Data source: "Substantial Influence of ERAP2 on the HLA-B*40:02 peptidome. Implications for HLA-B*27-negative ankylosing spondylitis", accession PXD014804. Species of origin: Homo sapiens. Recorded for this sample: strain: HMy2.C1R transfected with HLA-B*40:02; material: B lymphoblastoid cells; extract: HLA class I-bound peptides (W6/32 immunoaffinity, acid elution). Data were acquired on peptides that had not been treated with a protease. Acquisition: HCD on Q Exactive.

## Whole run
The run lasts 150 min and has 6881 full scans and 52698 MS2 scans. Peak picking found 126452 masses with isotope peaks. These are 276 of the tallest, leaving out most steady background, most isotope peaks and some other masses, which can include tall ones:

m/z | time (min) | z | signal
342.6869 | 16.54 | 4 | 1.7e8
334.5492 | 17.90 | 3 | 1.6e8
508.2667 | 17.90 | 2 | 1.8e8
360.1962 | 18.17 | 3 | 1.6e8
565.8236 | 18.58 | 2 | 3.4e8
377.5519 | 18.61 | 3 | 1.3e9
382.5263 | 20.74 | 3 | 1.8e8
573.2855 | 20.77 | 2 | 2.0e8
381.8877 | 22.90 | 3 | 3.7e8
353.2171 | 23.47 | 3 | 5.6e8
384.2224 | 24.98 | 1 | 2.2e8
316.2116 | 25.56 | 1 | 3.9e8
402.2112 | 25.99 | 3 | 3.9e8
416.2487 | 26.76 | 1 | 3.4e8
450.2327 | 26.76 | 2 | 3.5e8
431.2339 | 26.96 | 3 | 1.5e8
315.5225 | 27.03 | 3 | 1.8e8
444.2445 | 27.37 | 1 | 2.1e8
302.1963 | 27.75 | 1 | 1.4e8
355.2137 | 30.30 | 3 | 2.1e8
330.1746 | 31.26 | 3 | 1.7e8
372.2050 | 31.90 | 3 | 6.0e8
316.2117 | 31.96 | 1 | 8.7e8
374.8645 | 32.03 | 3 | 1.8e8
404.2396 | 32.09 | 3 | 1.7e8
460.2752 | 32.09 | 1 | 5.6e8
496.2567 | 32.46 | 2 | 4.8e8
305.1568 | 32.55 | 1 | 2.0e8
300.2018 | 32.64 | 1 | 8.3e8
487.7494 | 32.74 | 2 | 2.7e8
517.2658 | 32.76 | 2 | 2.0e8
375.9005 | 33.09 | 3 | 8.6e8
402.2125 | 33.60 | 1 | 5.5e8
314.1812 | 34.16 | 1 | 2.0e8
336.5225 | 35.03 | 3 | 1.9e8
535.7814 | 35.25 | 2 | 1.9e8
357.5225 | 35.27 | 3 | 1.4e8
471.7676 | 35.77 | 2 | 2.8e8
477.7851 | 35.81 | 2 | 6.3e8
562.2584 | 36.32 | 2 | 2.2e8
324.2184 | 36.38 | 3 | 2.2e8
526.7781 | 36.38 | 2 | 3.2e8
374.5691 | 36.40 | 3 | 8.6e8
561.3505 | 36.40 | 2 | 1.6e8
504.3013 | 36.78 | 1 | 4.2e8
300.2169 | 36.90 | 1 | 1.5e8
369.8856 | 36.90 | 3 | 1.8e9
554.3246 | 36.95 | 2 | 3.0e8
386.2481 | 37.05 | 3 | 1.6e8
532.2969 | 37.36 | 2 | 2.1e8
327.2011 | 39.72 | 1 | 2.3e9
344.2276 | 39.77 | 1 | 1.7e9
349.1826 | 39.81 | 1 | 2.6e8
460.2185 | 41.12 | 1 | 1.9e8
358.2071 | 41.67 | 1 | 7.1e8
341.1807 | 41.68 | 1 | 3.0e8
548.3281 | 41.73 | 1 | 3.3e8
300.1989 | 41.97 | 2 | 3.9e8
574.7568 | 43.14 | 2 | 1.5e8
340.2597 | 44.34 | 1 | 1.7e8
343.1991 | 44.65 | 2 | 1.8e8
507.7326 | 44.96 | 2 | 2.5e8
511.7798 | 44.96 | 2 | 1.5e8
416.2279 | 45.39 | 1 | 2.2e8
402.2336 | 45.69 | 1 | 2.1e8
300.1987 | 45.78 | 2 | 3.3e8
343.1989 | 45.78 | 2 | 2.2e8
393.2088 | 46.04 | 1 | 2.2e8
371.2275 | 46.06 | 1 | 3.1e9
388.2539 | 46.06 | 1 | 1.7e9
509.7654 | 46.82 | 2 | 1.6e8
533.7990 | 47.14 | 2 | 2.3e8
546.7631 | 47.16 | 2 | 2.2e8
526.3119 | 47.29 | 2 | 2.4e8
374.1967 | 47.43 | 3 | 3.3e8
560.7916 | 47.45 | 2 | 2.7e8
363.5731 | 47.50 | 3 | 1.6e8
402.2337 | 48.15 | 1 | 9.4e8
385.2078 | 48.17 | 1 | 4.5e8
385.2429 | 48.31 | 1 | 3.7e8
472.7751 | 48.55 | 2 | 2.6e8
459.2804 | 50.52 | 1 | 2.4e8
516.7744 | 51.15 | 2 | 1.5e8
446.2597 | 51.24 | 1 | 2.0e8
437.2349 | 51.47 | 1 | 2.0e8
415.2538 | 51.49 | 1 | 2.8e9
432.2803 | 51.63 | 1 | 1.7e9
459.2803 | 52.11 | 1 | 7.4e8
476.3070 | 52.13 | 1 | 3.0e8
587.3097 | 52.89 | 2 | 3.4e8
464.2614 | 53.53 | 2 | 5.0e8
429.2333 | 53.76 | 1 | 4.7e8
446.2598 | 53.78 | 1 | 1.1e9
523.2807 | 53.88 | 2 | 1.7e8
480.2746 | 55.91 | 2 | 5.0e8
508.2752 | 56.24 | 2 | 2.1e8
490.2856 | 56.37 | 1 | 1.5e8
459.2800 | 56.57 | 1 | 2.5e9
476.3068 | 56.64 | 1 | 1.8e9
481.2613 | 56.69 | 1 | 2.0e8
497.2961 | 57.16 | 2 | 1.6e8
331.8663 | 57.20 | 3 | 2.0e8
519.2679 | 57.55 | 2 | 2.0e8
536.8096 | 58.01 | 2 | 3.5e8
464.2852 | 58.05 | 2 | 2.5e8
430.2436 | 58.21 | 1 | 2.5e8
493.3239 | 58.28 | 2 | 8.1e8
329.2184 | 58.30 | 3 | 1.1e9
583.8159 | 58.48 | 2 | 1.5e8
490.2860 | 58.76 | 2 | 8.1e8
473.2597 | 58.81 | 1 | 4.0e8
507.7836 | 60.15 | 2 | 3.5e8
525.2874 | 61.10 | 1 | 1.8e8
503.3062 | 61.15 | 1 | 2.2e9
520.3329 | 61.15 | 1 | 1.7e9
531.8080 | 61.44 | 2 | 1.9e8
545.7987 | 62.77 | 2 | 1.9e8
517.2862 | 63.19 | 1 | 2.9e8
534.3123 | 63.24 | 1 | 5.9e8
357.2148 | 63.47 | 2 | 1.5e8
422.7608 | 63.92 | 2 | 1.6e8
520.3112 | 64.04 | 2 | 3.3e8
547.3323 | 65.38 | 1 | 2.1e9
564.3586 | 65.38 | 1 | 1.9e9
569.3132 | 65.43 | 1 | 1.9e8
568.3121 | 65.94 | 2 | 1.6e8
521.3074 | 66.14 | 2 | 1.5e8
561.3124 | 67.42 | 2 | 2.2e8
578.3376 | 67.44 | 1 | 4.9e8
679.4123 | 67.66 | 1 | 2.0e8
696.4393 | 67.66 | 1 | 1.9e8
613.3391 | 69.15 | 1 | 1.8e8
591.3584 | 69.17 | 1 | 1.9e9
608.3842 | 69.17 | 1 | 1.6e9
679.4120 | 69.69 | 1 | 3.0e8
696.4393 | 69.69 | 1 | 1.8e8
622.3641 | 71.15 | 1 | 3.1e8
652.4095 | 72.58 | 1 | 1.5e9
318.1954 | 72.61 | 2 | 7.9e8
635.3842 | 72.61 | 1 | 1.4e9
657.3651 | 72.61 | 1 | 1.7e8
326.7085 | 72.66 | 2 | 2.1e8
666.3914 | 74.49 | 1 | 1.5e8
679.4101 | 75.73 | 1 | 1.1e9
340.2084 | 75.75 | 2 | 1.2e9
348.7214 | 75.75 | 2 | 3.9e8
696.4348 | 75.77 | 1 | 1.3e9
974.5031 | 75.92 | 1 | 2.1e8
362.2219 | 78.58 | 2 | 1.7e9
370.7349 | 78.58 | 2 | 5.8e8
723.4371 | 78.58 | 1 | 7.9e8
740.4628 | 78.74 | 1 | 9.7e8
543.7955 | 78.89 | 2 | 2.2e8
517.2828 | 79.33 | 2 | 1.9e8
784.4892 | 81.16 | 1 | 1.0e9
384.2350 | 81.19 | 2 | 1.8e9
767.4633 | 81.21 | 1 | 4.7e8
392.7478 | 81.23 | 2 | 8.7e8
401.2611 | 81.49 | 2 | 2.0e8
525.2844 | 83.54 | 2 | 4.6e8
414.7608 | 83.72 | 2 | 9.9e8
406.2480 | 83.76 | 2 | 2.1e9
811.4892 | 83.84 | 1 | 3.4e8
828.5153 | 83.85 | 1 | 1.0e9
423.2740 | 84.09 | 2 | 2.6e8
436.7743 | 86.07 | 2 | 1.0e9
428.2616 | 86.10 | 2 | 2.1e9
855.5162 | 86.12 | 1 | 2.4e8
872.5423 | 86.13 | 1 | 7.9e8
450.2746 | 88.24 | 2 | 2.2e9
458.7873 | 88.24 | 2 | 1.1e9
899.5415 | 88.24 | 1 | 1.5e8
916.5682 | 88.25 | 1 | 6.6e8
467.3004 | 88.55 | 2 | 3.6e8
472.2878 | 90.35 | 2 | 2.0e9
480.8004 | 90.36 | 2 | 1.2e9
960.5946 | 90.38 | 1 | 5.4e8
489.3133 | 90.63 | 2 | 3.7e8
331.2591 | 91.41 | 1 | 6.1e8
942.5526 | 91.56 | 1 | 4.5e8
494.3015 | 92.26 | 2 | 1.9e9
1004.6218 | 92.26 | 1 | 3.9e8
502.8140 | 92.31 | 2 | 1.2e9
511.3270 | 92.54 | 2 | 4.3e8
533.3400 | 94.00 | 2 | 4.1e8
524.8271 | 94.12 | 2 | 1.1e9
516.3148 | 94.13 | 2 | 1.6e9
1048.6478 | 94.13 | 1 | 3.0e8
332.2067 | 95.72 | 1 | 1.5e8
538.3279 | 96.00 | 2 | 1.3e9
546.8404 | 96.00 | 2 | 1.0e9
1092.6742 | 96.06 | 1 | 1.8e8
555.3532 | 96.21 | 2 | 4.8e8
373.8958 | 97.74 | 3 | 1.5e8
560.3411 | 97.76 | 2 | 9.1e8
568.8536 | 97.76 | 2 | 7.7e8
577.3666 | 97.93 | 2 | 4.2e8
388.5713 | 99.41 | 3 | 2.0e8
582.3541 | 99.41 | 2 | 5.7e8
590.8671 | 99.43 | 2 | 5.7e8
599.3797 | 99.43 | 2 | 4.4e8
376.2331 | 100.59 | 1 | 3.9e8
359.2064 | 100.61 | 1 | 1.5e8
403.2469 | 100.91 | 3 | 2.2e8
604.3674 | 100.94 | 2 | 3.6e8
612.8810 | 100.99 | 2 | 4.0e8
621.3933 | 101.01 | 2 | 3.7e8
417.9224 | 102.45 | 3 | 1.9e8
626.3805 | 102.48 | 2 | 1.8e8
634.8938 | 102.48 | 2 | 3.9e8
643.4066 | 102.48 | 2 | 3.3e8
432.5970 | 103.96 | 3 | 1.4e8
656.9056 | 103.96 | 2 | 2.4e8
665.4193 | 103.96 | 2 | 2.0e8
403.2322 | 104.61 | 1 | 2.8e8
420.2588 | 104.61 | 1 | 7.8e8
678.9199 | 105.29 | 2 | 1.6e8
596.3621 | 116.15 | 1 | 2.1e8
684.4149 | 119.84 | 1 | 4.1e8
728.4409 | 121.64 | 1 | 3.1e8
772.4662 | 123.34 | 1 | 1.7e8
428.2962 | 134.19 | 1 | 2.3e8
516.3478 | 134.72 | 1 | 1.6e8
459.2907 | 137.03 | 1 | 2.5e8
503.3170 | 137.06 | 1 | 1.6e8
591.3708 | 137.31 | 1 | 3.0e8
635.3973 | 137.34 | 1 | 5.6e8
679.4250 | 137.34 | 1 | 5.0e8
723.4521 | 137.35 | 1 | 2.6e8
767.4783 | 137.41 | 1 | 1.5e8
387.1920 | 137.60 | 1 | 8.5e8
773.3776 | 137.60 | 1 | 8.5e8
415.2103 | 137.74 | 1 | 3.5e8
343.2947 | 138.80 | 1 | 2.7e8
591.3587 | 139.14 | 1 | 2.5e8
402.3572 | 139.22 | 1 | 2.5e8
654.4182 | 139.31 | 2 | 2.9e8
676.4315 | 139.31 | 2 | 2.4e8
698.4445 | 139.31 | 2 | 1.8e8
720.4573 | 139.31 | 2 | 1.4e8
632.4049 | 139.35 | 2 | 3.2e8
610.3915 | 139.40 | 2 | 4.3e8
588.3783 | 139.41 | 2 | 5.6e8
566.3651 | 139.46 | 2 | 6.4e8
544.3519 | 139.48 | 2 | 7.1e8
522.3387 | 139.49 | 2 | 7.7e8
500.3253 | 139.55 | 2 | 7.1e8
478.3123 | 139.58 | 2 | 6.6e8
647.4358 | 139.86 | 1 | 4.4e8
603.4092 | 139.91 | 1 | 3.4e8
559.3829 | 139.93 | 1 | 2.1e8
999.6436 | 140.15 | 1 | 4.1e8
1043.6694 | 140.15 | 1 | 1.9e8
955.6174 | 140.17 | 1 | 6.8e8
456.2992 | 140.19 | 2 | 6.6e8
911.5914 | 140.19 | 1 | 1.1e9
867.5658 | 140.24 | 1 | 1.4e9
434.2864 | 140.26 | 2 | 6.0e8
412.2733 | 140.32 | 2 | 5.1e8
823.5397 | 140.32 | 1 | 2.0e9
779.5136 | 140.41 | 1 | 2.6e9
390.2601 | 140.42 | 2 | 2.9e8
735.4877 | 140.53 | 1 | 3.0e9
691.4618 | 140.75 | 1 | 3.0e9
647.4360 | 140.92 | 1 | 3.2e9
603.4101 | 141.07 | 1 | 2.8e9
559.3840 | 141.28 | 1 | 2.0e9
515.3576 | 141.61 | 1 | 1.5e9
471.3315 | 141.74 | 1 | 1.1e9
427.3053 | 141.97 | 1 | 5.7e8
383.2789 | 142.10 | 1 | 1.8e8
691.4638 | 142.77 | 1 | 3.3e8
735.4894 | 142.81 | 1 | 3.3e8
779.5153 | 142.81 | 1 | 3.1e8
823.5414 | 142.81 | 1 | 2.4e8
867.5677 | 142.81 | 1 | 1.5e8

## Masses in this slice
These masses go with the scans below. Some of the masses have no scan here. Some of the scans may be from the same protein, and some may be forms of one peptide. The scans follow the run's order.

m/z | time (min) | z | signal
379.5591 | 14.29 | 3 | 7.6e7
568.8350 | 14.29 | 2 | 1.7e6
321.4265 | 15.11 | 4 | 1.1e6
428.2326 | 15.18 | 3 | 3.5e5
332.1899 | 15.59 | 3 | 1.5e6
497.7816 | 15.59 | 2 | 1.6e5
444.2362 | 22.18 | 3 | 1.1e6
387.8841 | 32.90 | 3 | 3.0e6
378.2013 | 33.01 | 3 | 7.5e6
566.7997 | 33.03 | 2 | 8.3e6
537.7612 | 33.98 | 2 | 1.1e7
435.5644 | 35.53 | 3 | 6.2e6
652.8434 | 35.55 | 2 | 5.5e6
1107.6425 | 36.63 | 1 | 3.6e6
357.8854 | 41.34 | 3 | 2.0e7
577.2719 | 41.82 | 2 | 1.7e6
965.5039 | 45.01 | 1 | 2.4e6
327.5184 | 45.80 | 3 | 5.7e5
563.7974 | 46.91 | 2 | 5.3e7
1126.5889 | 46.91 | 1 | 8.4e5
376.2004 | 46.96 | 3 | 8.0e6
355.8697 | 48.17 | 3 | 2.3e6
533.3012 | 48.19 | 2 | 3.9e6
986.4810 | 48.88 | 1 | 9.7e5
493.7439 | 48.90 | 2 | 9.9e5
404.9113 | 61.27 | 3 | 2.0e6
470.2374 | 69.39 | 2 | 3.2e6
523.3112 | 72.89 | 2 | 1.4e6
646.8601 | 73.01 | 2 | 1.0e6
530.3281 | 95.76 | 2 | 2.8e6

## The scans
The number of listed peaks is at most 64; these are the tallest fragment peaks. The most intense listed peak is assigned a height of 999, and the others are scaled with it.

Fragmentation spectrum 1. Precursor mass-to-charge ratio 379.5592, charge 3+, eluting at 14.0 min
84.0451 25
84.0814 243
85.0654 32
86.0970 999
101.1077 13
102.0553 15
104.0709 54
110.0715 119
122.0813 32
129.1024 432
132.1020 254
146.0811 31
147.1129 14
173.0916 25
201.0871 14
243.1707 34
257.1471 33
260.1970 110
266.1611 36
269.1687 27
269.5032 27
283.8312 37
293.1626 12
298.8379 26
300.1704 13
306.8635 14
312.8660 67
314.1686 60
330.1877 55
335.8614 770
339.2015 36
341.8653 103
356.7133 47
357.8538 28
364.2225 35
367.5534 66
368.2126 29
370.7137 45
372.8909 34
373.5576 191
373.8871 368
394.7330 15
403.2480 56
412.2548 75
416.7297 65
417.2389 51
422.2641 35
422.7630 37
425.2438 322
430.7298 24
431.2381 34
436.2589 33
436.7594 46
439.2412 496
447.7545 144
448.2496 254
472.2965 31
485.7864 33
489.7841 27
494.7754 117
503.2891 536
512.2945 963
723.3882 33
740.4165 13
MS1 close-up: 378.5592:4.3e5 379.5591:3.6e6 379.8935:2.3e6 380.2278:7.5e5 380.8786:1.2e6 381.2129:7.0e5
Fragment ions: y1 +L at 132.1020, y2 +K at 260.1970, y7+++ at 312.8660, b2 +AE at 201.0871, b4++ +RR at 257.1471, b5++ +N at 314.1686, b6 +I at 740.4165, b6++ at 370.7137, b7++ +H at 439.2412, b8++ +K at 503.2891, y2-NH3 at 243.1707, b6-NH3 at 723.3882, b7-NH3++ at 430.7298, b8-NH3++ at 494.7754, a2 at 173.0916, p-H2O+++ at 373.5576, p-NH3+++ at 373.8871, internal HK at 266.1611, E-H2O immonium at 84.0451, K-NH3 immonium at 84.0814, L/I immonium at 86.0970, K immonium at 101.1077, E immonium at 102.0553, H immonium at 110.0715
Ranking:
1) AERRNIHKL, probability 99%
Source protein: Proteasome subunit alpha type-4 (PSMA4, P25789)

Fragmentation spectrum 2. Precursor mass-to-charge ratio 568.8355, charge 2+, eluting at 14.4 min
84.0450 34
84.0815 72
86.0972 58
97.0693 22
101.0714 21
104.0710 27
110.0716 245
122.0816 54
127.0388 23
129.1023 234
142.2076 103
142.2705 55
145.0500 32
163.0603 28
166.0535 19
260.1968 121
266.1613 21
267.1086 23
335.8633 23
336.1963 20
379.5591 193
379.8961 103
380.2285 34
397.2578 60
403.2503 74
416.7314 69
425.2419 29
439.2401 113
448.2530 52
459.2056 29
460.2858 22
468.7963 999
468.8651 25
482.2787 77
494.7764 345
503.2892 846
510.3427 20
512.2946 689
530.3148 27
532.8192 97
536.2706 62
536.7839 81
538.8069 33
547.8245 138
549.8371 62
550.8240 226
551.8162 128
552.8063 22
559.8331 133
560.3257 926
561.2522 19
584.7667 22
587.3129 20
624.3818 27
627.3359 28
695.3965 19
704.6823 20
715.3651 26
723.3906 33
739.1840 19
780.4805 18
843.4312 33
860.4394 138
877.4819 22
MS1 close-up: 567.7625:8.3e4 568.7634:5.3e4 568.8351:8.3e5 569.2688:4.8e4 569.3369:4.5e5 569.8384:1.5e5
The same neutral mass as scan 1, at another charge and at about the same time. The peaks in common include scan 1's b7++, b8++ and y2.
Fragment ions: y2 +KL at 260.1968, y3 +H at 397.2578, y4 +I at 510.3427, y5 +N at 624.3818, y6 +R at 780.4805, y7++ +R at 468.7963, b5 at 627.3359, b7 +IH at 877.4819, b7++ at 439.2401, b8++ +K at 503.2892, y3-NH3 at 380.2285, y7-NH3++ at 460.2858, b6-NH3 at 723.3906, b7-NH3 at 860.4394, b8-NH3++ at 494.7764, p-H2O++ at 559.8331, p-NH3++ at 560.3257, internal HK at 266.1613, E-H2O immonium at 84.0450, K-NH3 immonium at 84.0815, L/I immonium at 86.0972, H immonium at 110.0716
Ranking:
1) AERRNIHKL, probability 99%
Source protein: Proteasome subunit alpha type-4 (PSMA4, P25789)

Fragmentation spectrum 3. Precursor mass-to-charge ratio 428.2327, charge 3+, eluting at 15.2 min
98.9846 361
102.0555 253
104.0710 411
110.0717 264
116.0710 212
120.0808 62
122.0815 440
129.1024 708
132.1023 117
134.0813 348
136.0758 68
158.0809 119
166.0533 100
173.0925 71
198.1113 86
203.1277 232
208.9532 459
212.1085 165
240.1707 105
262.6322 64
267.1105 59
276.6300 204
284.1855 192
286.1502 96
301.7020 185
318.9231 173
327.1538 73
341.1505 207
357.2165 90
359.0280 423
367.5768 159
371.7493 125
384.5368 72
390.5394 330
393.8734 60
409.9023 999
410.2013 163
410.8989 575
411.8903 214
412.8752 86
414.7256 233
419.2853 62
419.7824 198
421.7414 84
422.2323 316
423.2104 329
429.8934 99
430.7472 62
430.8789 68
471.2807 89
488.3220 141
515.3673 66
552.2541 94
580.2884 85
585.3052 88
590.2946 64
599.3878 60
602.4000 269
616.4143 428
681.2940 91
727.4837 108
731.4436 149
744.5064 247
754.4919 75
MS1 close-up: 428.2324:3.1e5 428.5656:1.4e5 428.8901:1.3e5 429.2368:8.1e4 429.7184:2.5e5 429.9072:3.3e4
Fragment ions: y1 +L at 132.1023, y4 +KRV at 515.3673, y5 +S at 602.4000, y5++ at 301.7020, y6 +E at 731.4436, y7++ +E at 430.7472, b2 +RE at 286.1502, b3 +H at 423.2104, b3++ at 212.1085, b4 +E at 552.2541, b4++ at 276.6300, b5 +E at 681.2940, b5++ at 341.1505, y6-H2O++ at 357.2165, y7-H2O++ at 421.7414, p-H2O+++ at 422.2323, E immonium at 102.0555, H immonium at 110.0717
Ranking:
1) REHEESKRVL, probability 99%
Source protein: Vezatin (VEZT, Q9HBM0)

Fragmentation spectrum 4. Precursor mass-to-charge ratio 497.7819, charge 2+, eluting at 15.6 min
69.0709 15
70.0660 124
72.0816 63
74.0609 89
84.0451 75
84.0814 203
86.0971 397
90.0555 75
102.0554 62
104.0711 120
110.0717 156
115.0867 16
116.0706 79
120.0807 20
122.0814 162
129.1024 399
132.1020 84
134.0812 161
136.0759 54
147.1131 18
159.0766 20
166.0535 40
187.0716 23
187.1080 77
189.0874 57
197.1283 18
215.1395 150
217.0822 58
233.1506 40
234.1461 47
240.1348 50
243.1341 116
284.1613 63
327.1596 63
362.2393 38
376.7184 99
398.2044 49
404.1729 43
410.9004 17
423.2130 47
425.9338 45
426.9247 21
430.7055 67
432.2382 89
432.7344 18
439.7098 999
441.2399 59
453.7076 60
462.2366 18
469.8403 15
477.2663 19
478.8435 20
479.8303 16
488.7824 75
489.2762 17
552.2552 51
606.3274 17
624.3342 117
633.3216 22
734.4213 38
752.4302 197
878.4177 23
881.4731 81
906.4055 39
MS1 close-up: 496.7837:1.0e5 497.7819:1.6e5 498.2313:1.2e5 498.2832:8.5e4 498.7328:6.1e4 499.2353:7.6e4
Fragment ions: y1 +K at 147.1131, y2 +S at 234.1461, y3 +K at 362.2393, y4 +D at 477.2663, y5 +F at 624.3342, y6 +K at 752.4302, y6++ at 376.7184, y7 +E at 881.4731, y7++ at 441.2399, b2 +IE at 243.1341, b5 +KFD at 633.3216, y1-H2O at 129.1024, y5-H2O at 606.3274, y6-H2O at 734.4213, y7-H2O++ at 432.2382, a2 at 215.1395, E-H2O immonium at 84.0451, K-NH3 immonium at 84.0814, L/I immonium at 86.0971, E immonium at 102.0554, F immonium at 120.0807
Ranking:
1) IEKFDKSK, probability 99%
Source protein: Thymosin beta-4 (TMSB4X, P62328) (or a close relative)

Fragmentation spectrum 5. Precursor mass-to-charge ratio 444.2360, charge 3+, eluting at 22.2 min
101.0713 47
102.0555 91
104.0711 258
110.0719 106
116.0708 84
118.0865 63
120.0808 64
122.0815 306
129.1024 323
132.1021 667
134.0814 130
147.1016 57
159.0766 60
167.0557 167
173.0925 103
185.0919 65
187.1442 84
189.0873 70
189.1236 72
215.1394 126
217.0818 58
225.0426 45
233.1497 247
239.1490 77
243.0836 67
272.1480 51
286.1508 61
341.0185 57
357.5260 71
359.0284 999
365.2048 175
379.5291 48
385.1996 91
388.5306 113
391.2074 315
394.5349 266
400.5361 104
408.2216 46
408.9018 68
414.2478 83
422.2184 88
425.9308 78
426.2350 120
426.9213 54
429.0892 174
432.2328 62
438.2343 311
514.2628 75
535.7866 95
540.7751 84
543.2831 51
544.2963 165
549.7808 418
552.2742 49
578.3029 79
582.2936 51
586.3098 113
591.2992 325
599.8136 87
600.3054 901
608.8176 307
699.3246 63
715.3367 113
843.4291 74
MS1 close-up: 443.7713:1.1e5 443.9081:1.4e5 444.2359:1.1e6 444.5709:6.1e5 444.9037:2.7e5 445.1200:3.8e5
Fragment ions: y1 +I at 132.1021, y2 +T at 233.1497, b2 +RE at 286.1508, b3 +K at 414.2478, b4 +E at 543.2831, b4++ at 272.1480, b5 +G at 600.3054, b6 +D at 715.3367, b7 +K at 843.4291, b7++ at 422.2184, b9++ +PS at 514.2628, b10++ +A at 549.7808, y2-H2O at 215.1394, b5-H2O at 582.2936, b10-H2O++ at 540.7751, b11-H2O++ at 591.2992, p-H2O+++ at 438.2343, E immonium at 102.0555
Ranking:
1) REKEGDKPSATI, probability 95%
2) RKEEQEVQATL, probability 5%
Source protein: Ornithine decarboxylase antizyme 1 (OAZ1, P54368)

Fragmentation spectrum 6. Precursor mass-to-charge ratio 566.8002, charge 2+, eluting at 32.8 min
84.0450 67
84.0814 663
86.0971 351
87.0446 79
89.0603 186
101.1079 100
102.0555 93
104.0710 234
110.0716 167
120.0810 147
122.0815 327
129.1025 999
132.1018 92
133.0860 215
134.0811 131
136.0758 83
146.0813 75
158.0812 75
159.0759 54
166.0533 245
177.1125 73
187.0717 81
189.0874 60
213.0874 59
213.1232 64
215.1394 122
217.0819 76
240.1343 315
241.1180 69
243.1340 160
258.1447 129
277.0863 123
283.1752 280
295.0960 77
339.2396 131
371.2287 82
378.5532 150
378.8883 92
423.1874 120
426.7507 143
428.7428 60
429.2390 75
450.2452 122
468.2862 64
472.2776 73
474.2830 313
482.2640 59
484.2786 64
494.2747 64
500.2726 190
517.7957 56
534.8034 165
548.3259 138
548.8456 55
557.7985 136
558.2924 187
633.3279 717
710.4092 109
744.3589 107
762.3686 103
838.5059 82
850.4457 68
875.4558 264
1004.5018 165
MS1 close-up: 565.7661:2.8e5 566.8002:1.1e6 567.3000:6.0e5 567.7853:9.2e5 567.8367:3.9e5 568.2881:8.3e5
Fragment ions: y1 +M(+15.99) at 166.0533, y2 +E at 295.0960, y3 +K at 423.1874, y5 +PL at 633.3279, y6 +E at 762.3686, y7 +L at 875.4558, y8 +E at 1004.5018, b2 +KE at 258.1447, b3 +L at 371.2287, b4 +E at 500.2726, b6 +PL at 710.4092, b7 +K at 838.5059, b8++ +E at 484.2786, y2-H2O at 277.0863, y6-H2O at 744.3589, b2-H2O at 240.1343, b2-NH3 at 241.1180, b4-H2O at 482.2640, a1 at 101.1079, a4 at 472.2776, p-CH4SO++ at 534.8034, p-H2O++ at 557.7985, p-NH3++ at 558.2924, internal PLK at 339.2396, E-H2O immonium at 84.0450, K-NH3 immonium at 84.0814, L/I immonium at 86.0971, E immonium at 102.0555
Ranking:
1) KELEPLKEM(+15.99), probability 99%
Source protein: MOB kinase activator 3A (MOB3A, Q96BX8) (or a close relative)

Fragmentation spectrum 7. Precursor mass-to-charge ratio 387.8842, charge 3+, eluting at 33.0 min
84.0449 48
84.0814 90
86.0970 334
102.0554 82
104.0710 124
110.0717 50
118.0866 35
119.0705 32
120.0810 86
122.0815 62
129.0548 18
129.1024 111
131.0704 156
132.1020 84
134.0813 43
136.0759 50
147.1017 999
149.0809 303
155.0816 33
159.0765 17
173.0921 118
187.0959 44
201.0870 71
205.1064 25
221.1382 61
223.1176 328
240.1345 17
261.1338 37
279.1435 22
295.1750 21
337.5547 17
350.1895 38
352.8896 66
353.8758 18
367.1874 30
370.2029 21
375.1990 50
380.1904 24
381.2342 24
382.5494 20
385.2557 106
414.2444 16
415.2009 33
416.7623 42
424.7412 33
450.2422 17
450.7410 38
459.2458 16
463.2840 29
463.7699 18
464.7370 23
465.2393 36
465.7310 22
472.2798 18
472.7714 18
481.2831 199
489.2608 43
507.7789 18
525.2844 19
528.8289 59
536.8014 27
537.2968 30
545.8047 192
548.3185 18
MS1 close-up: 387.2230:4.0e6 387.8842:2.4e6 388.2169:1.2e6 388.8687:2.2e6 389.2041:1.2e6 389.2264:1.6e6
Fragment ions: y1 +L at 132.1020, y3 +PR at 385.2557, y4 +Y at 548.3185, y6++ +RK at 416.7623, y7++ +E at 481.2831, y8++ +E at 545.8047, b2 +AE at 201.0870, y7-H2O++ at 472.2798, y7-NH3++ at 472.7714, y8-H2O++ at 536.8014, b6-H2O++ at 380.1904, a2 at 173.0921, internal ERK at 414.2444, E-H2O immonium at 84.0449, K-NH3 immonium at 84.0814, L/I immonium at 86.0970, E immonium at 102.0554, Y immonium at 136.0759
Ranking:
1) AEERKYPRL, probability 99%
Source protein: Ciliogenesis and planar polarity effector 1 (CPLANE1, Q9H799)

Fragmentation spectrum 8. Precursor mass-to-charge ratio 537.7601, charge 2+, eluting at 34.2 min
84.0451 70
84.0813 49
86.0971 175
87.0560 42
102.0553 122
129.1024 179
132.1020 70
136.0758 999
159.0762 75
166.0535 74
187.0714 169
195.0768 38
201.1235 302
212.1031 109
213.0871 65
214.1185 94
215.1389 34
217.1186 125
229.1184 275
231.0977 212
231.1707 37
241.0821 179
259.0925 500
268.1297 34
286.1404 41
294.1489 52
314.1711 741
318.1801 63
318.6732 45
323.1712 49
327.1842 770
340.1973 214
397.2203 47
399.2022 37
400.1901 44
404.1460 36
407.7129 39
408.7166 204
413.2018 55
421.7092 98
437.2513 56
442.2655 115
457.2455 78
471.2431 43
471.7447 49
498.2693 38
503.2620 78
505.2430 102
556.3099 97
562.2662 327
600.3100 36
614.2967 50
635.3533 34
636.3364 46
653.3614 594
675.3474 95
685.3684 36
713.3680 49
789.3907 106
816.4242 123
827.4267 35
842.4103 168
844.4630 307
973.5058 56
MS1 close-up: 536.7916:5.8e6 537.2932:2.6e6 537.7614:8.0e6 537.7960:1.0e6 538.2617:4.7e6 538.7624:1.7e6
Fragment ions: y2 +PT at 217.1186, y3 +P at 314.1711, y4 +K at 442.2655, y5 +N at 556.3099, y6 +P at 653.3614, y6++ at 327.1842, y7 +Y at 816.4242, y7++ at 408.7166, b2 +EE at 259.0925, y6-H2O at 635.3533, y6-NH3 at 636.3364, y6-H2O++ at 318.1801, y6-NH3++ at 318.6732, b2-H2O at 241.0821, b3-H2O at 404.1460, a1 at 102.0553, a2 at 231.0977, internal PN at 212.1031, internal PNK at 340.1973, internal PNKP at 437.2513, internal YPNK at 503.2620, E-H2O immonium at 84.0451, K-NH3 immonium at 84.0813, N immonium at 87.0560, Y immonium at 136.0758
Ranking:
1) EEYPNKPPT, probability 99%
Source protein: Ubiquitin-conjugating enzyme E2 A (UBE2A, P49459) (or a close relative)
Probably mixed in: GEVNLGPNKM(+15.99)/2 at m/z 537.77, with y1 at 166.0535, b2 at 187.0714, b3 at 286.1404, y2 at 294.1489, y4 at 505.2430, y5 at 562.2662, y6 at 675.3474, y7 at 789.3907

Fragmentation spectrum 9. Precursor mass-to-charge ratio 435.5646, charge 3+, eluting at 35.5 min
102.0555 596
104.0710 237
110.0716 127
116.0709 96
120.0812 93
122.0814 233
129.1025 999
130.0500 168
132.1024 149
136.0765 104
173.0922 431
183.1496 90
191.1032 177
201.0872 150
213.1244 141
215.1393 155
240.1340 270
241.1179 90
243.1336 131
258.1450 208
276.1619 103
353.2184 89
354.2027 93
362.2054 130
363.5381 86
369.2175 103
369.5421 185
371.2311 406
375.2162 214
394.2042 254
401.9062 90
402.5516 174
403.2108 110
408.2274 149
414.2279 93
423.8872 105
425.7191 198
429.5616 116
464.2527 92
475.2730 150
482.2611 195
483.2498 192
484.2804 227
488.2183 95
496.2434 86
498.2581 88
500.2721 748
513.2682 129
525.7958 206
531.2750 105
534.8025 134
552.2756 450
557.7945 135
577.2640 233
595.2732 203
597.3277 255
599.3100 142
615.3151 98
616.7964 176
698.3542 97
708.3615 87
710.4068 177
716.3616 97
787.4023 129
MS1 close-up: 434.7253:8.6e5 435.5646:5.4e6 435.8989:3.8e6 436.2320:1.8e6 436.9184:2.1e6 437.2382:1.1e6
Against scan 6, this peptide measures about 172.09 Da heavier. Recurring here: scan 6's b2, b3, b4, b6 and b8++. Moved by the same mass: scan 6's y3 to 595.2732 (y5 here).
Fragment ions: y2 +TA at 191.1032, y5 +KEM(+15.99) at 595.2732, y6 +L at 708.3615, y7++ +P at 403.2108, b2 +KE at 258.1450, b3 +L at 371.2311, b4 +E at 500.2721, b5 +P at 597.3277, b6 +L at 710.4068, b8++ +KE at 484.2804, b9++ +M(+15.99) at 557.7945, y2-H2O at 173.0922, y5-CH4SO at 531.2750, y5-H2O at 577.2640, y7-H2O at 787.4023, y7-H2O++ at 394.2042, b2-H2O at 240.1340, b2-NH3 at 241.1179, b3-H2O at 353.2184, b3-NH3 at 354.2027, b4-H2O at 482.2611, b4-NH3 at 483.2498, b8-H2O++ at 475.2730, b10-H2O++ at 599.3100, p-H2O+++ at 429.5616, internal EL-CO at 215.1393, internal EL at 243.1336, internal PLKEM(+15.99) at 615.3151, internal PLKEM(+15.99)T at 716.3616, E immonium at 102.0555
Ranking:
1) KELEPLKEM(+15.99)TA, probability 98%
Source protein: MOB kinase activator 3A (MOB3A, Q96BX8)

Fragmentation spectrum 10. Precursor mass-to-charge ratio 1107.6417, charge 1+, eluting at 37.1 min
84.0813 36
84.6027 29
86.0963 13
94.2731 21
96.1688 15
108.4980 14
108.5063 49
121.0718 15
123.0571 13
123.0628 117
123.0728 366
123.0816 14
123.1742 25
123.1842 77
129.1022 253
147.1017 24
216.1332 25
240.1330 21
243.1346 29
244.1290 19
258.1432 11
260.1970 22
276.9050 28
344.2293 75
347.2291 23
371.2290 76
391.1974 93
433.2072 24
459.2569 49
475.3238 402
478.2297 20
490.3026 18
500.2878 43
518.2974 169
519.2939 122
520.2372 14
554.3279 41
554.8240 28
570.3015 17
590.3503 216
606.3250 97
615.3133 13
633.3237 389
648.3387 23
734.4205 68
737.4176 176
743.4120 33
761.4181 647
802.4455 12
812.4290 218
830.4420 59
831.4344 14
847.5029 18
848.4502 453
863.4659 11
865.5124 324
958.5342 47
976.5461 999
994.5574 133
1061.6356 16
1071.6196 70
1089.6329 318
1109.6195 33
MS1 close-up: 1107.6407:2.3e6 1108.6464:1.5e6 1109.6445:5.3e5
Compared with scan 4, the neutral mass is about 113.09 Da heavier. The peaks in common include scan 4's b2 and b5. Moved by the same mass: that scan's y1 to 260.1970 (y2 here), y2 to 347.2291 (y3 here), y3 to 475.3238 (y4 here), y4 to 590.3503 (y5 here), y5 to 737.4176 (y6 here).
Fragment ions: y2 +KL at 260.1970, y3 +S at 347.2291, y4 +K at 475.3238, y5 +D at 590.3503, y6 +F at 737.4176, y7 +K at 865.5124, y8 +E at 994.5574, b2 +IE at 243.1346, b3 +K at 371.2290, b4 +F at 518.2974, b5 +D at 633.3237, b6 +K at 761.4181, b7 +S at 848.4502, b8 +K at 976.5461, y7-H2O at 847.5029, b4-H2O at 500.2878, b5-H2O at 615.3133, b6-H2O at 743.4120, b7-H2O at 830.4420, b8-H2O at 958.5342, a4 at 490.3026, p-H2O at 1089.6329, internal KS at 216.1332, internal EK-H2O at 240.1330, internal DK at 244.1290, internal EK at 258.1432, internal KSK at 344.2293, internal KFD at 391.1974, internal DKSK at 459.2569, internal FDKS at 478.2297, internal KFDK at 519.2939, internal EKFD at 520.2372, K-NH3 immonium at 84.0813, L/I immonium at 86.0963
Ranking:
1) IEKFDKSKL, probability 99%
Source protein: Thymosin beta-4 (TMSB4X, P62328) (or a close relative)

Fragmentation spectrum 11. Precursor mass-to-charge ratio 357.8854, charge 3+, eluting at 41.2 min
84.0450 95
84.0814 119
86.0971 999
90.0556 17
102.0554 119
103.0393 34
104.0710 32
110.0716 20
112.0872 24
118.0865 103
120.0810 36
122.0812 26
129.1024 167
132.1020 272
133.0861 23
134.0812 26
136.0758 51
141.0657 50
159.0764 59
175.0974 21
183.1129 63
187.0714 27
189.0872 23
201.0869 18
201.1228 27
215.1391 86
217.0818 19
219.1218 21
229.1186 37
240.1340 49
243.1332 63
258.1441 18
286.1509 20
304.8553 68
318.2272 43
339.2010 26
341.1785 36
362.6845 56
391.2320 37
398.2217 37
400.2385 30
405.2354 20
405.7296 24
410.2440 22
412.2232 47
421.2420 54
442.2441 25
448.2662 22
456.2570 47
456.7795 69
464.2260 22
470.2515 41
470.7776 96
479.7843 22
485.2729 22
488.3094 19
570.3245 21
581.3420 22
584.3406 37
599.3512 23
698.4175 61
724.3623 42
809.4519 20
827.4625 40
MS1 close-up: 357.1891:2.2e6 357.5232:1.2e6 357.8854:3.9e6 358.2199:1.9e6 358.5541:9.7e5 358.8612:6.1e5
Fragment ions: y1 +L at 132.1020, y4 +KEV at 488.3094, y8++ at 479.7843, b2 +LE at 243.1332, b4 +KN at 485.2729, b5 +V at 584.3406, b7++ +KE at 421.2420, b8++ +V at 470.7776, a2 at 215.1391, internal EV-CO at 201.1228, internal EV at 229.1186, internal EK-H2O at 240.1340, internal EK at 258.1441, E-H2O immonium at 84.0450, K-NH3 immonium at 84.0814, L/I immonium at 86.0971, E immonium at 102.0554
Ranking:
1) LEKNVKEVL, probability 99%
Source protein: Dynamin-like GTPase OPA1, mitochondrial (OPA1, O60313)

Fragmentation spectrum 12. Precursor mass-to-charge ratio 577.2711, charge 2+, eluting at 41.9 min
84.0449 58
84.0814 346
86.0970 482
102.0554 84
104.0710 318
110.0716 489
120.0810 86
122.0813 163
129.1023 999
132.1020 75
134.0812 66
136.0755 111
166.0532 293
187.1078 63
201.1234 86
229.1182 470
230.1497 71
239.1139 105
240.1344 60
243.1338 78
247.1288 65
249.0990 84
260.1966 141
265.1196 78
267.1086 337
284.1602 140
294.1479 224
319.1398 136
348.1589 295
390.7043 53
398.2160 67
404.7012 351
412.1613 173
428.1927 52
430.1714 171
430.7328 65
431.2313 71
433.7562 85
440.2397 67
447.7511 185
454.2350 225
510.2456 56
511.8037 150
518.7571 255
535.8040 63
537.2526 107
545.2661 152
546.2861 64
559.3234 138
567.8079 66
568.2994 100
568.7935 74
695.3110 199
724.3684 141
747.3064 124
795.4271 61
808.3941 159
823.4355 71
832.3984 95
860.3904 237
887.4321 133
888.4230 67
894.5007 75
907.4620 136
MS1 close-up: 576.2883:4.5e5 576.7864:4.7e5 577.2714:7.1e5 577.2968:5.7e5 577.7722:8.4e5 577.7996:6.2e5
Fragment ions: y1 +M(+15.99) at 166.0532, y2 +K at 294.1479, y6 at 724.3684, y7 +Y at 887.4321, b2 +HE at 267.1086, b3 +Y at 430.1714, b6 +PYG at 747.3064, b7 +I at 860.3904, y2-CH4SO at 230.1497, y7-CH4SO at 823.4355, b2-H2O at 249.0990, b3-H2O at 412.1613, a2 at 239.1139, a7 at 832.3984, internal PYGI at 431.2313, internal PYGIK at 559.3234, E-H2O immonium at 84.0449, K-NH3 immonium at 84.0814, L/I immonium at 86.0970, E immonium at 102.0554, H immonium at 110.0716, Y immonium at 136.0755
Ranking:
1) HEYPYGIKM(+15.99), probability 99%
Source protein: Rho GTPase-activating protein 20 (ARHGAP20, Q9P2F6)

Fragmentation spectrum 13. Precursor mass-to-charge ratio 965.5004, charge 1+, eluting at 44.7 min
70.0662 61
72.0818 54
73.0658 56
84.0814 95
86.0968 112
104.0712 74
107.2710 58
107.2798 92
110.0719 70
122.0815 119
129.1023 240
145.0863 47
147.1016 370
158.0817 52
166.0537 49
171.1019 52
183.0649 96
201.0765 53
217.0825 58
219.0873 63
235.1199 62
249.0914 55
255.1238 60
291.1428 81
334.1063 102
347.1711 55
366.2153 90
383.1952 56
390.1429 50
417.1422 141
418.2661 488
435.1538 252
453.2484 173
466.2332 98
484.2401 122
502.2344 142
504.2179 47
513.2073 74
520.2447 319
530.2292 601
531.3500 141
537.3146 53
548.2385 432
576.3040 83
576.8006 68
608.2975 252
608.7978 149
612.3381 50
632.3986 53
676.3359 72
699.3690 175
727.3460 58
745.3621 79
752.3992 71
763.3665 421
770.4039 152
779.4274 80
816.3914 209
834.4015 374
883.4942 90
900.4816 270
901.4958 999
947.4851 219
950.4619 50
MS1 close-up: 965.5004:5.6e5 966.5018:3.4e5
Fragment ions: y4 at 418.2661, y5 +L at 531.3500, y6 +T at 632.3986, y7 +M(+15.99) at 779.4274, b3 +GEM(+15.99) at 334.1063, b4 +T at 435.1538, b5 +L at 548.2385, b6 +K at 676.3359, b7 +S at 763.3665, b8 +A at 834.4015, b4-H2O at 417.1422, b5-CH4SO at 484.2401, b5-H2O at 530.2292, b6-CH4SO at 612.3381, b7-CH4SO at 699.3690, b7-H2O at 745.3621, b8-CH4SO at 770.4039, b8-H2O at 816.3914, a5 at 520.2447, p-CH4SO at 901.4958, p-H2O at 947.4851, K-NH3 immonium at 84.0814, L/I immonium at 86.0968
Ranking:
1) GEM(+15.99)TLKSAL, probability 99%
Source protein: Proteasome subunit alpha type-4 (PSMA4, P25789)

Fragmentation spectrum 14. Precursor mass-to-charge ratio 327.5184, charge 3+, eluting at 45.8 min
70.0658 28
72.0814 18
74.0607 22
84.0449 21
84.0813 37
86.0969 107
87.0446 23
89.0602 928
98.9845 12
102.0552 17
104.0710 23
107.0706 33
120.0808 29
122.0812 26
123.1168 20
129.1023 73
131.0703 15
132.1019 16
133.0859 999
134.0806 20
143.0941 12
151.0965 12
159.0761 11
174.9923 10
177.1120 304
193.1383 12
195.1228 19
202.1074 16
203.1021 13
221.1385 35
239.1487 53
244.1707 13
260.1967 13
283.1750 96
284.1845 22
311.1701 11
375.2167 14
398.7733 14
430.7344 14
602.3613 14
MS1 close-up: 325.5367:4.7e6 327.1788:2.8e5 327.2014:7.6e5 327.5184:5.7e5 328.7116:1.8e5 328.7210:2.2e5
Fragment ions: y1 +L at 132.1019, y2 +K at 260.1967, y5++ +ASF at 283.1750, E-H2O immonium at 84.0449, K-NH3 immonium at 84.0813, L/I immonium at 86.0969, E immonium at 102.0552, F immonium at 120.0808
Ranking:
1) SEKAASFKL, probability 90%
Source protein: Disintegrin and metalloproteinase domain-containing protein 17 (ADAM17, P78536)

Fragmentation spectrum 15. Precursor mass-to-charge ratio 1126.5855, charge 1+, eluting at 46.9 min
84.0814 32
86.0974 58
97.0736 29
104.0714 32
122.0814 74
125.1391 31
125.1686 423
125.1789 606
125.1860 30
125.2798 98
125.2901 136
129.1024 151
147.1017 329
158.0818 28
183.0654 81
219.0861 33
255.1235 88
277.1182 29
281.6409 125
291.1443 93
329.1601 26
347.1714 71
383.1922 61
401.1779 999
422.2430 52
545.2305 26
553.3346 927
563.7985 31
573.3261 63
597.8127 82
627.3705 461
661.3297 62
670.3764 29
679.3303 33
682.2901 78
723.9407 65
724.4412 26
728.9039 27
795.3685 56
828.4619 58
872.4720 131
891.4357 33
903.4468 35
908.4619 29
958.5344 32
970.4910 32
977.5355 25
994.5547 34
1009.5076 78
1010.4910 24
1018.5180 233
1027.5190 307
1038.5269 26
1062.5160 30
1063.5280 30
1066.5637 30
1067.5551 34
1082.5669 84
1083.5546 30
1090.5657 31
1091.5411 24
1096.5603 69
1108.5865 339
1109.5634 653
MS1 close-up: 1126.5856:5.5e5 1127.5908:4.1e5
Fragment ions: y9 at 970.4910, b3 +RED at 401.1779, b5 +GS at 545.2305, b6 +H at 682.2901, b7 +I at 795.3685, b8 +L at 908.4619, b9 +T at 1009.5076, b8-NH3 at 891.4357, p-H2O at 1108.5865, p-NH3 at 1109.5634, L/I immonium at 86.0974
Ranking:
1) REDGSHILTV, probability 99%
Source protein: DmX-like protein 1 (DMXL1, Q9Y485)

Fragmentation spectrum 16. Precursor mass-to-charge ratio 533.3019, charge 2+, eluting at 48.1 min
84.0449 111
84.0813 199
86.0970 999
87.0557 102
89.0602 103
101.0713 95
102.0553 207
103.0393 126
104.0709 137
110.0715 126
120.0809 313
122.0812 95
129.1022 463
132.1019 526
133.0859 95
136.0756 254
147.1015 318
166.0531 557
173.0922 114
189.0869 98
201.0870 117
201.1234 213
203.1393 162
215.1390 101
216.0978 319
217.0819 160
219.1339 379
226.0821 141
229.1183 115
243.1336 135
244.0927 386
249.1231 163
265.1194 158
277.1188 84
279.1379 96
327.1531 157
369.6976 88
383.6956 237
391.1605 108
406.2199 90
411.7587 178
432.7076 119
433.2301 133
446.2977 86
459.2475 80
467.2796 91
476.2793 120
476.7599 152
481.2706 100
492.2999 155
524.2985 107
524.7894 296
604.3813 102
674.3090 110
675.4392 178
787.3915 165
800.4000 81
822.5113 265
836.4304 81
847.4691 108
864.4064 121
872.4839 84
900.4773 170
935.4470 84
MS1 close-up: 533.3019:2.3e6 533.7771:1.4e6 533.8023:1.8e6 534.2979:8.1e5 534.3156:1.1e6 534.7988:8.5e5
Fragment ions: y1 +L at 132.1019, y2 +S at 219.1339, y4 +KV at 446.2977, y6 +TK at 675.4392, y7 +F at 822.5113, y7++ at 411.7587, y8++ +E at 476.2793, b2 +NE at 244.0927, b3 +F at 391.1605, b7 at 847.4691, y2-H2O at 201.1234, y4-NH3++ at 215.1390, b2-H2O at 226.0821, a1 at 87.0557, a2 at 216.0978, p-H2O++ at 524.2985, p-NH3++ at 524.7894, internal FT at 249.1231, internal EF at 277.1188, E-H2O immonium at 84.0449, K-NH3 immonium at 84.0813, L/I immonium at 86.0970, E immonium at 102.0553, F immonium at 120.0809
Ranking:
1) NEFTKKVSL, probability 99%
Source protein: Rho GTPase-activating protein 20 (ARHGAP20, Q9P2F6)

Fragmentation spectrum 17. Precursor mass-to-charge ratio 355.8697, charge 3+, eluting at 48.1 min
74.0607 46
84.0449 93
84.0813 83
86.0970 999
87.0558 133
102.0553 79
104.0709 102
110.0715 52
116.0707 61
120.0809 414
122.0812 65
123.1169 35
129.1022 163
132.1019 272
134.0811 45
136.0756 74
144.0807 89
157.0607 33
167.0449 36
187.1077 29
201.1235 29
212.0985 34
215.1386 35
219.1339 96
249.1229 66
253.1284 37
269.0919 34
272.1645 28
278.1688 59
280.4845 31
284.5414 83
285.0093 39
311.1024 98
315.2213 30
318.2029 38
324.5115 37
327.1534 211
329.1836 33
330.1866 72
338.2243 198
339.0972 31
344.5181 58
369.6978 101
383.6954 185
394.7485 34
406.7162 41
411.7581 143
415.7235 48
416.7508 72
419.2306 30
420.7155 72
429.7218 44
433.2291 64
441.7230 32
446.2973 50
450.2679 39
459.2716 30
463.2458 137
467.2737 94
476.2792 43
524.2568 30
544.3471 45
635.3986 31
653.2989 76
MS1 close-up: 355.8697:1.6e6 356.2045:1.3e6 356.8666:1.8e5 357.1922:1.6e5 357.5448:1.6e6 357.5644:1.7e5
Same neutral mass as scan 16, in a different charge state and at about the same time. Shared peaks include that scan's y1, y2, y4, y7++ and y8++.
Fragment ions: y1 +L at 132.1019, y2 +S at 219.1339, y3 +V at 318.2029, y4 +K at 446.2973, y6++ +TK at 338.2243, y7++ +F at 411.7581, y8++ +E at 476.2792, y2-H2O at 201.1235, y4-NH3++ at 215.1386, y8-H2O++ at 467.2737, b7-NH3++ at 415.7235, a1 at 87.0558, internal VS at 187.1077, internal FT at 249.1229, T immonium at 74.0607, E-H2O immonium at 84.0449, K-NH3 immonium at 84.0813, L/I immonium at 86.0970, E immonium at 102.0553, F immonium at 120.0809
Ranking:
1) NEFTKKVSL, probability 99%
Source protein: Rho GTPase-activating protein 20 (ARHGAP20, Q9P2F6)

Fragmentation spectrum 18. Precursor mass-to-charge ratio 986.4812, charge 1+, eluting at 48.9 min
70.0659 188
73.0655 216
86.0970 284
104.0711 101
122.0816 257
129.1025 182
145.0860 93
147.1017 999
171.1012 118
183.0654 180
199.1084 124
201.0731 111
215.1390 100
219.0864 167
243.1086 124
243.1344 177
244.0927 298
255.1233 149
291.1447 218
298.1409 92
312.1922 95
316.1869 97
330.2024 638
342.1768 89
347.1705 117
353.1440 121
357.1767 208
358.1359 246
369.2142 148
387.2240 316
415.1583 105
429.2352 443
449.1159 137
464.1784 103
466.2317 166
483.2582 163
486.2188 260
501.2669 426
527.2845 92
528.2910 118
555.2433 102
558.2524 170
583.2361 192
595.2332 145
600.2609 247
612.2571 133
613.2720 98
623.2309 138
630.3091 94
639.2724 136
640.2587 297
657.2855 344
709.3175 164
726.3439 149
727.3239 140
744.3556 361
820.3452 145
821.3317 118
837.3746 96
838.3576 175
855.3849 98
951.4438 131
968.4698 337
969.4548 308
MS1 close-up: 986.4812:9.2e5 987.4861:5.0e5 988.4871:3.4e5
Fragment ions: y3 +PTL at 330.2024, y4 +G at 387.2240, y5 +N at 501.2669, y6 +E at 630.3091, y7 +N at 744.3556, b2 +IE at 243.1344, b3 +N at 357.1767, b4 +E at 486.2188, b5 +N at 600.2609, b6 +G at 657.2855, b8 +PT at 855.3849, y3-H2O at 312.1922, y4-H2O at 369.2142, y5-H2O at 483.2582, y7-H2O at 726.3439, y7-NH3 at 727.3239, b5-NH3 at 583.2361, b6-H2O at 639.2724, b6-NH3 at 640.2587, b8-H2O at 837.3746, b8-NH3 at 838.3576, a2 at 215.1390, p-H2O at 968.4698, p-NH3 at 969.4548, internal PT at 199.1084, internal EN at 244.0927, internal NEN at 358.1359, internal NENG at 415.1583, P immonium at 70.0659, L/I immonium at 86.0970
Ranking:
1) IENENGPTL, probability 99%
Source protein: Ligand of Numb protein X 2 (LNX2, Q8N448)

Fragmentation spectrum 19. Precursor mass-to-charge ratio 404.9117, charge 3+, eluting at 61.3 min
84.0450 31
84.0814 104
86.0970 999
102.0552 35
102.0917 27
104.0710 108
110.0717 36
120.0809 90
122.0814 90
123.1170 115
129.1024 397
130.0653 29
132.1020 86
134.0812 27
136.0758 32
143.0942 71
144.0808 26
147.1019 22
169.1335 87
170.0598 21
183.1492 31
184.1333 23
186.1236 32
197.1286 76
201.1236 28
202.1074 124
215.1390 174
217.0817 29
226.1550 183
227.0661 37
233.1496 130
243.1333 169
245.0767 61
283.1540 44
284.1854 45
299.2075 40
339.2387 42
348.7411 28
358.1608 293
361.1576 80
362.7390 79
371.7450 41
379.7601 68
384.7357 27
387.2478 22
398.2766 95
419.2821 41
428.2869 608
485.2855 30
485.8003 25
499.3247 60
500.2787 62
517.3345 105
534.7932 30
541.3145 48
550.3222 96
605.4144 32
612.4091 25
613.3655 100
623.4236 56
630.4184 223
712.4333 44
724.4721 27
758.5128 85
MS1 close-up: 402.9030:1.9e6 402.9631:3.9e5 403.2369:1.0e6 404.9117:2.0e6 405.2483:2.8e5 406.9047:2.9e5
Fragment ions: y1 +L at 132.1020, y2 +T at 233.1496, y5 +GKV at 517.3345, y6 +L at 630.4184, y7 +K at 758.5128, y7++ at 379.7601, y8++ +P at 428.2869, y9++ +D at 485.8003, y10++ +E at 550.3222, b2 +IE at 243.1333, b3 +D at 358.1608, b10++ at 541.3145, y5-H2O at 499.3247, y6-H2O at 612.4091, y8-H2O++ at 419.2821, b5-H2O++ at 283.1540, a2 at 215.1390, internal GK at 186.1236, internal VT at 201.1236, internal ED-CO at 217.0817, internal PK at 226.1550, internal ED-H2O at 227.0661, internal ED at 245.0767, internal KLG at 299.2075, internal PKL at 339.2387, internal LGKV at 398.2766, internal PKLGKV at 623.4236, E-H2O immonium at 84.0450, K-NH3 immonium at 84.0814, L/I immonium at 86.0970, E immonium at 102.0552
Ranking:
1) IEDPKLGKVTL, probability 99%
Source protein: PAS domain-containing serine/threonine-protein kinase (PASK, Q96RG2)

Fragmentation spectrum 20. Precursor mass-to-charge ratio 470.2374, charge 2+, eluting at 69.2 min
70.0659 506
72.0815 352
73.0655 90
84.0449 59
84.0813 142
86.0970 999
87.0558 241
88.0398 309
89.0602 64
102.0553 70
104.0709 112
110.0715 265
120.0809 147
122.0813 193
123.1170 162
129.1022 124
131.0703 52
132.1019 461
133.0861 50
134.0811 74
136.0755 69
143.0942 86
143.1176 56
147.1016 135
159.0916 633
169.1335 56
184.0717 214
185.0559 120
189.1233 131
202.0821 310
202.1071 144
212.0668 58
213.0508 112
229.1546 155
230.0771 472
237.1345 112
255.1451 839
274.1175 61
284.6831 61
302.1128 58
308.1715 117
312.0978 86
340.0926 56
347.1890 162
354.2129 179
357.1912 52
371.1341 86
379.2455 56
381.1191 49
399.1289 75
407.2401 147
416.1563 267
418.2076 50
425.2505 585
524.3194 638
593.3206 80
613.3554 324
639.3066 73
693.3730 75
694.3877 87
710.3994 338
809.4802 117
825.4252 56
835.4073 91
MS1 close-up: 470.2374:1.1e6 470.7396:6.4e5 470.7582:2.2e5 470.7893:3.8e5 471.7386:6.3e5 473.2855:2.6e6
Fragment ions: y2 +HV at 255.1451, y3 +V at 354.2129, y4 +A at 425.2505, y5 +V at 524.3194, y6 +W at 710.3994, y7 +D at 825.4252, b2 +ND at 230.0771, b3 +W at 416.1563, y2-H2O at 237.1345, y4-H2O at 407.2401, b2-H2O at 212.0668, b2-NH3 at 213.0508, b3-NH3 at 399.1289, a1 at 87.0558, a2 at 202.0821, internal DW-CO at 274.1175, internal DW at 302.1128, internal AVH at 308.1715, internal WVA at 357.1912, V immonium at 72.0815, D immonium at 88.0398, H immonium at 110.0715, W immonium at 159.0916
Ranking:
1) NDWVAVHV, probability 99%
Source protein: MOB kinase activator 3A (MOB3A, Q96BX8) (or a close relative)

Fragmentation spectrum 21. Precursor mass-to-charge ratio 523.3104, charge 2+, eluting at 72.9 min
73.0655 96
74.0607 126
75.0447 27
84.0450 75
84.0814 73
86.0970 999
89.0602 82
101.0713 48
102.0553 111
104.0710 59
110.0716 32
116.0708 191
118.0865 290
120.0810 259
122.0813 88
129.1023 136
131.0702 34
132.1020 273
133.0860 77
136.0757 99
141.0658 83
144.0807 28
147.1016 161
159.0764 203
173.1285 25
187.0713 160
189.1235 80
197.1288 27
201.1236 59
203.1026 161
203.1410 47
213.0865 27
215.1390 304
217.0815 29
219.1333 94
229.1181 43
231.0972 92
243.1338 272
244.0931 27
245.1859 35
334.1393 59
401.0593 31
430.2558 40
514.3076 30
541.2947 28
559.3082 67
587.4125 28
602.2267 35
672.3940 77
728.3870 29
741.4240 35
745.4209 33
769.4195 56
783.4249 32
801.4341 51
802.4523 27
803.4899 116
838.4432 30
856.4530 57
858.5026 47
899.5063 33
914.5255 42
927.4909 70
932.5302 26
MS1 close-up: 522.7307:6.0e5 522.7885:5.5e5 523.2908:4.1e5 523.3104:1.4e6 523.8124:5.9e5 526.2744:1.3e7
Fragment ions: y1 +I at 132.1020, y2 +L at 245.1859, y5 +TKL at 587.4125, y7 +TD at 803.4899, y8 +E at 932.5302, b2 +LE at 243.1338, b7 at 801.4341, b8 +L at 914.5255, b7-H2O at 783.4249, a2 at 215.1390, p-H2O++ at 514.3076, T immonium at 74.0607, E-H2O immonium at 84.0450, K-NH3 immonium at 84.0814, L/I immonium at 86.0970, E immonium at 102.0553
Ranking:
1) LETDTKLLI, probability 85%
2) TISKELELL, probability 5%
Source protein: Peroxisomal ATPase PEX1 (PEX1, O43933)
Probably mixed in: GELERALSAV/2 at m/z 522.79, with y1 at 118.0865, b2 at 187.0713, y2 at 189.1235, y7 at 745.4209, b7 at 769.4195, b8 at 856.4530, y8 at 858.5026, b9 at 927.4909

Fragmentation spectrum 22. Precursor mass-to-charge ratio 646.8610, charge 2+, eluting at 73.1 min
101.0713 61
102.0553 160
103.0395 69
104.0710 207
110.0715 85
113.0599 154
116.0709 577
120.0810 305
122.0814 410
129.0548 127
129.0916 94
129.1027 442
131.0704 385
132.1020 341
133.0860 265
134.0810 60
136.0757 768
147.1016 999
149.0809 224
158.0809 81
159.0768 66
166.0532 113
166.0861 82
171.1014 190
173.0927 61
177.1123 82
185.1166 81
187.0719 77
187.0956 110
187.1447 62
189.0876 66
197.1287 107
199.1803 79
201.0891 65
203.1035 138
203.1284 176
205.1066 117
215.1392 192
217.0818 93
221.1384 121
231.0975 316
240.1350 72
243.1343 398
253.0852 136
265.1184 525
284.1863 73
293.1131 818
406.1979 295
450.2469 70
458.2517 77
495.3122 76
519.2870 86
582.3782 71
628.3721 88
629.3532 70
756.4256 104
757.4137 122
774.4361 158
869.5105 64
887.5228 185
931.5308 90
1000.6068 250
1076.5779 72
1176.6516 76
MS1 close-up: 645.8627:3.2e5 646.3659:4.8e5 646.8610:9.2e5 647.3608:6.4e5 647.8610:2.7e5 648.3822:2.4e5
Fragment ions: y1 +L at 132.1020, y7 at 774.4361, y8 +I at 887.5228, y9 +L at 1000.6068, b2 +YE at 293.1131, b3 +L at 406.1979, b4 +I at 519.2870, b8 at 931.5308, y2-H2O at 243.1343, y6-H2O at 628.3721, y6-NH3 at 629.3532, y7-H2O at 756.4256, y8-H2O at 869.5105, a2 at 265.1184, Q immonium at 101.0713, E immonium at 102.0553, Y immonium at 136.0757
Ranking:
1) YELIQKGVTEL, probability 98%
Source protein: Sperm-associated antigen 16 protein (SPAG16, Q8N0X2)

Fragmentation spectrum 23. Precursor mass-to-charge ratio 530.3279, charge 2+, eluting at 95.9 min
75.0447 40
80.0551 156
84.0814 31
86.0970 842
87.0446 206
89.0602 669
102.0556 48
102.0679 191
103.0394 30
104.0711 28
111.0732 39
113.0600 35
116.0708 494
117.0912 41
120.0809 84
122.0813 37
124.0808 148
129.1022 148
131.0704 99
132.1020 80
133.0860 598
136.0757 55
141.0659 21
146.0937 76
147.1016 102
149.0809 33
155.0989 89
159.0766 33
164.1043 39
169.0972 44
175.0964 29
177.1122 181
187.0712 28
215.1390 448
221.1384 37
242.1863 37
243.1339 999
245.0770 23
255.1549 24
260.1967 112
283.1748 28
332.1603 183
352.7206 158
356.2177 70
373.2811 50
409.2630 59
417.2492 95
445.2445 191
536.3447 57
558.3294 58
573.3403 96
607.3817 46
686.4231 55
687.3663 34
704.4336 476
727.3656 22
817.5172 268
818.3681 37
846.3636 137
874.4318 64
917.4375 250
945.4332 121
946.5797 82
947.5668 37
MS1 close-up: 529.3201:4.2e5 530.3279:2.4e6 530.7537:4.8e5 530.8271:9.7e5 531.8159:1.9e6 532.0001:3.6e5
Fragment ions: y1 +L at 132.1020, y2 +K at 260.1967, y3 +L at 373.2811, y4 +Y at 536.3447, y5 +A at 607.3817, y6 +P at 704.4336, y6++ at 352.7206, y7 +L at 817.5172, y7++ at 409.2630, b2 +IE at 243.1339, b3 +L at 356.2177, b6 +PAY at 687.3663, y2-H2O at 242.1863, a2 at 215.1390, internal PA at 169.0972, internal PAY at 332.1603, internal LPAY at 445.2445, internal PAYLK at 573.3403, K-NH3 immonium at 84.0814, L/I immonium at 86.0970, E immonium at 102.0556, Y immonium at 136.0757
Ranking:
1) IELPAYLKL, probability 99%
Source protein: Lysosomal-associated transmembrane protein 5 (LAPTM5, Q13571)

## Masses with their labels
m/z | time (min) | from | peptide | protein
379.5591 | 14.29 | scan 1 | AERRNIHKL | PSMA4
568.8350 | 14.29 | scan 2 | AERRNIHKL | PSMA4
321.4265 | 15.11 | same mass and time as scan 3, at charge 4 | REHEESKRVL | VEZT
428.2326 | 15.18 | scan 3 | REHEESKRVL | VEZT
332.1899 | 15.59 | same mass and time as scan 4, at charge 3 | IEKFDKSK | TMSB4X (or a close relative)
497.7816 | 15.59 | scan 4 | IEKFDKSK | TMSB4X (or a close relative)
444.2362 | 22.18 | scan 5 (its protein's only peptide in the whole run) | REKEGDKPSATI | OAZ1 (rests on one peptide)
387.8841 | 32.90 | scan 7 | AEERKYPRL | CPLANE1
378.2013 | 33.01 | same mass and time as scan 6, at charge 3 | KELEPLKEM(+15.99) | MOB3A (or a close relative)
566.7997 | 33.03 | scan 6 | KELEPLKEM(+15.99) | MOB3A (or a close relative)
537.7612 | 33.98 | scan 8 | EEYPNKPPT | UBE2A (or a close relative)
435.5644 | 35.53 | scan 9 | KELEPLKEM(+15.99)TA | MOB3A
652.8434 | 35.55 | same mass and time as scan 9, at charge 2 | KELEPLKEM(+15.99)TA | MOB3A
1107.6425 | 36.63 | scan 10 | IEKFDKSKL | TMSB4X (or a close relative)
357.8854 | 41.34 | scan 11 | LEKNVKEVL | OPA1
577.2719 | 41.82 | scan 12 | HEYPYGIKM(+15.99) | ARHGAP20
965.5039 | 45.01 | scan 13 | GEM(+15.99)TLKSAL | PSMA4
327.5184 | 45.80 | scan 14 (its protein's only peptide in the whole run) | SEKAASFKL | ADAM17 (rests on one peptide)
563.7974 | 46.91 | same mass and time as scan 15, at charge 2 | REDGSHILTV | DMXL1
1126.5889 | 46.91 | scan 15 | REDGSHILTV | DMXL1
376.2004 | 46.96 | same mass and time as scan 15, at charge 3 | REDGSHILTV | DMXL1
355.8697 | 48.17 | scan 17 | NEFTKKVSL | ARHGAP20
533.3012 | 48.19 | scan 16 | NEFTKKVSL | ARHGAP20
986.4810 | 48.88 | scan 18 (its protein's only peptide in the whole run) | IENENGPTL | LNX2 (rests on one peptide)
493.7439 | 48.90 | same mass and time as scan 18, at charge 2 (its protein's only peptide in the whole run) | IENENGPTL | LNX2 (rests on one peptide)
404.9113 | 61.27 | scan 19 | IEDPKLGKVTL | PASK
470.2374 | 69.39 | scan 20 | NDWVAVHV | MOB3A (or a close relative)
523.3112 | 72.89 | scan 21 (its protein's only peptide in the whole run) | LETDTKLLI | PEX1 (rests on one peptide)
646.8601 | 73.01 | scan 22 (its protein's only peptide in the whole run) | YELIQKGVTEL | SPAG16 (rests on one peptide)
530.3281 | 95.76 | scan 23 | IELPAYLKL | LAPTM5

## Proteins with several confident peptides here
- Scans 1, 2 and 13: 2 peptides of Proteasome subunit alpha type-4 (PSMA4, P25789). These scans cover residues 47-55 and 182-190 of its 261 residues.
- Scans 4 and 10: 2 peptides of Thymosin beta-4 (TMSB4X, P62328). These scans cover residues 10-18 of its 44 residues. Each could also come from a close relative.
- Scans 6, 9 and 20: 3 peptides of MOB kinase activator 3A (MOB3A, Q96BX8). These scans cover residues 58-65 and 203-213 of its 217 residues. 2 of the peptides could also come from a close relative.
- Scans 12, 16 and 17: 2 peptides of Rho GTPase-activating protein 20 (ARHGAP20, Q9P2F6). These scans cover residues 260-268 and 530-538 of its 1191 residues.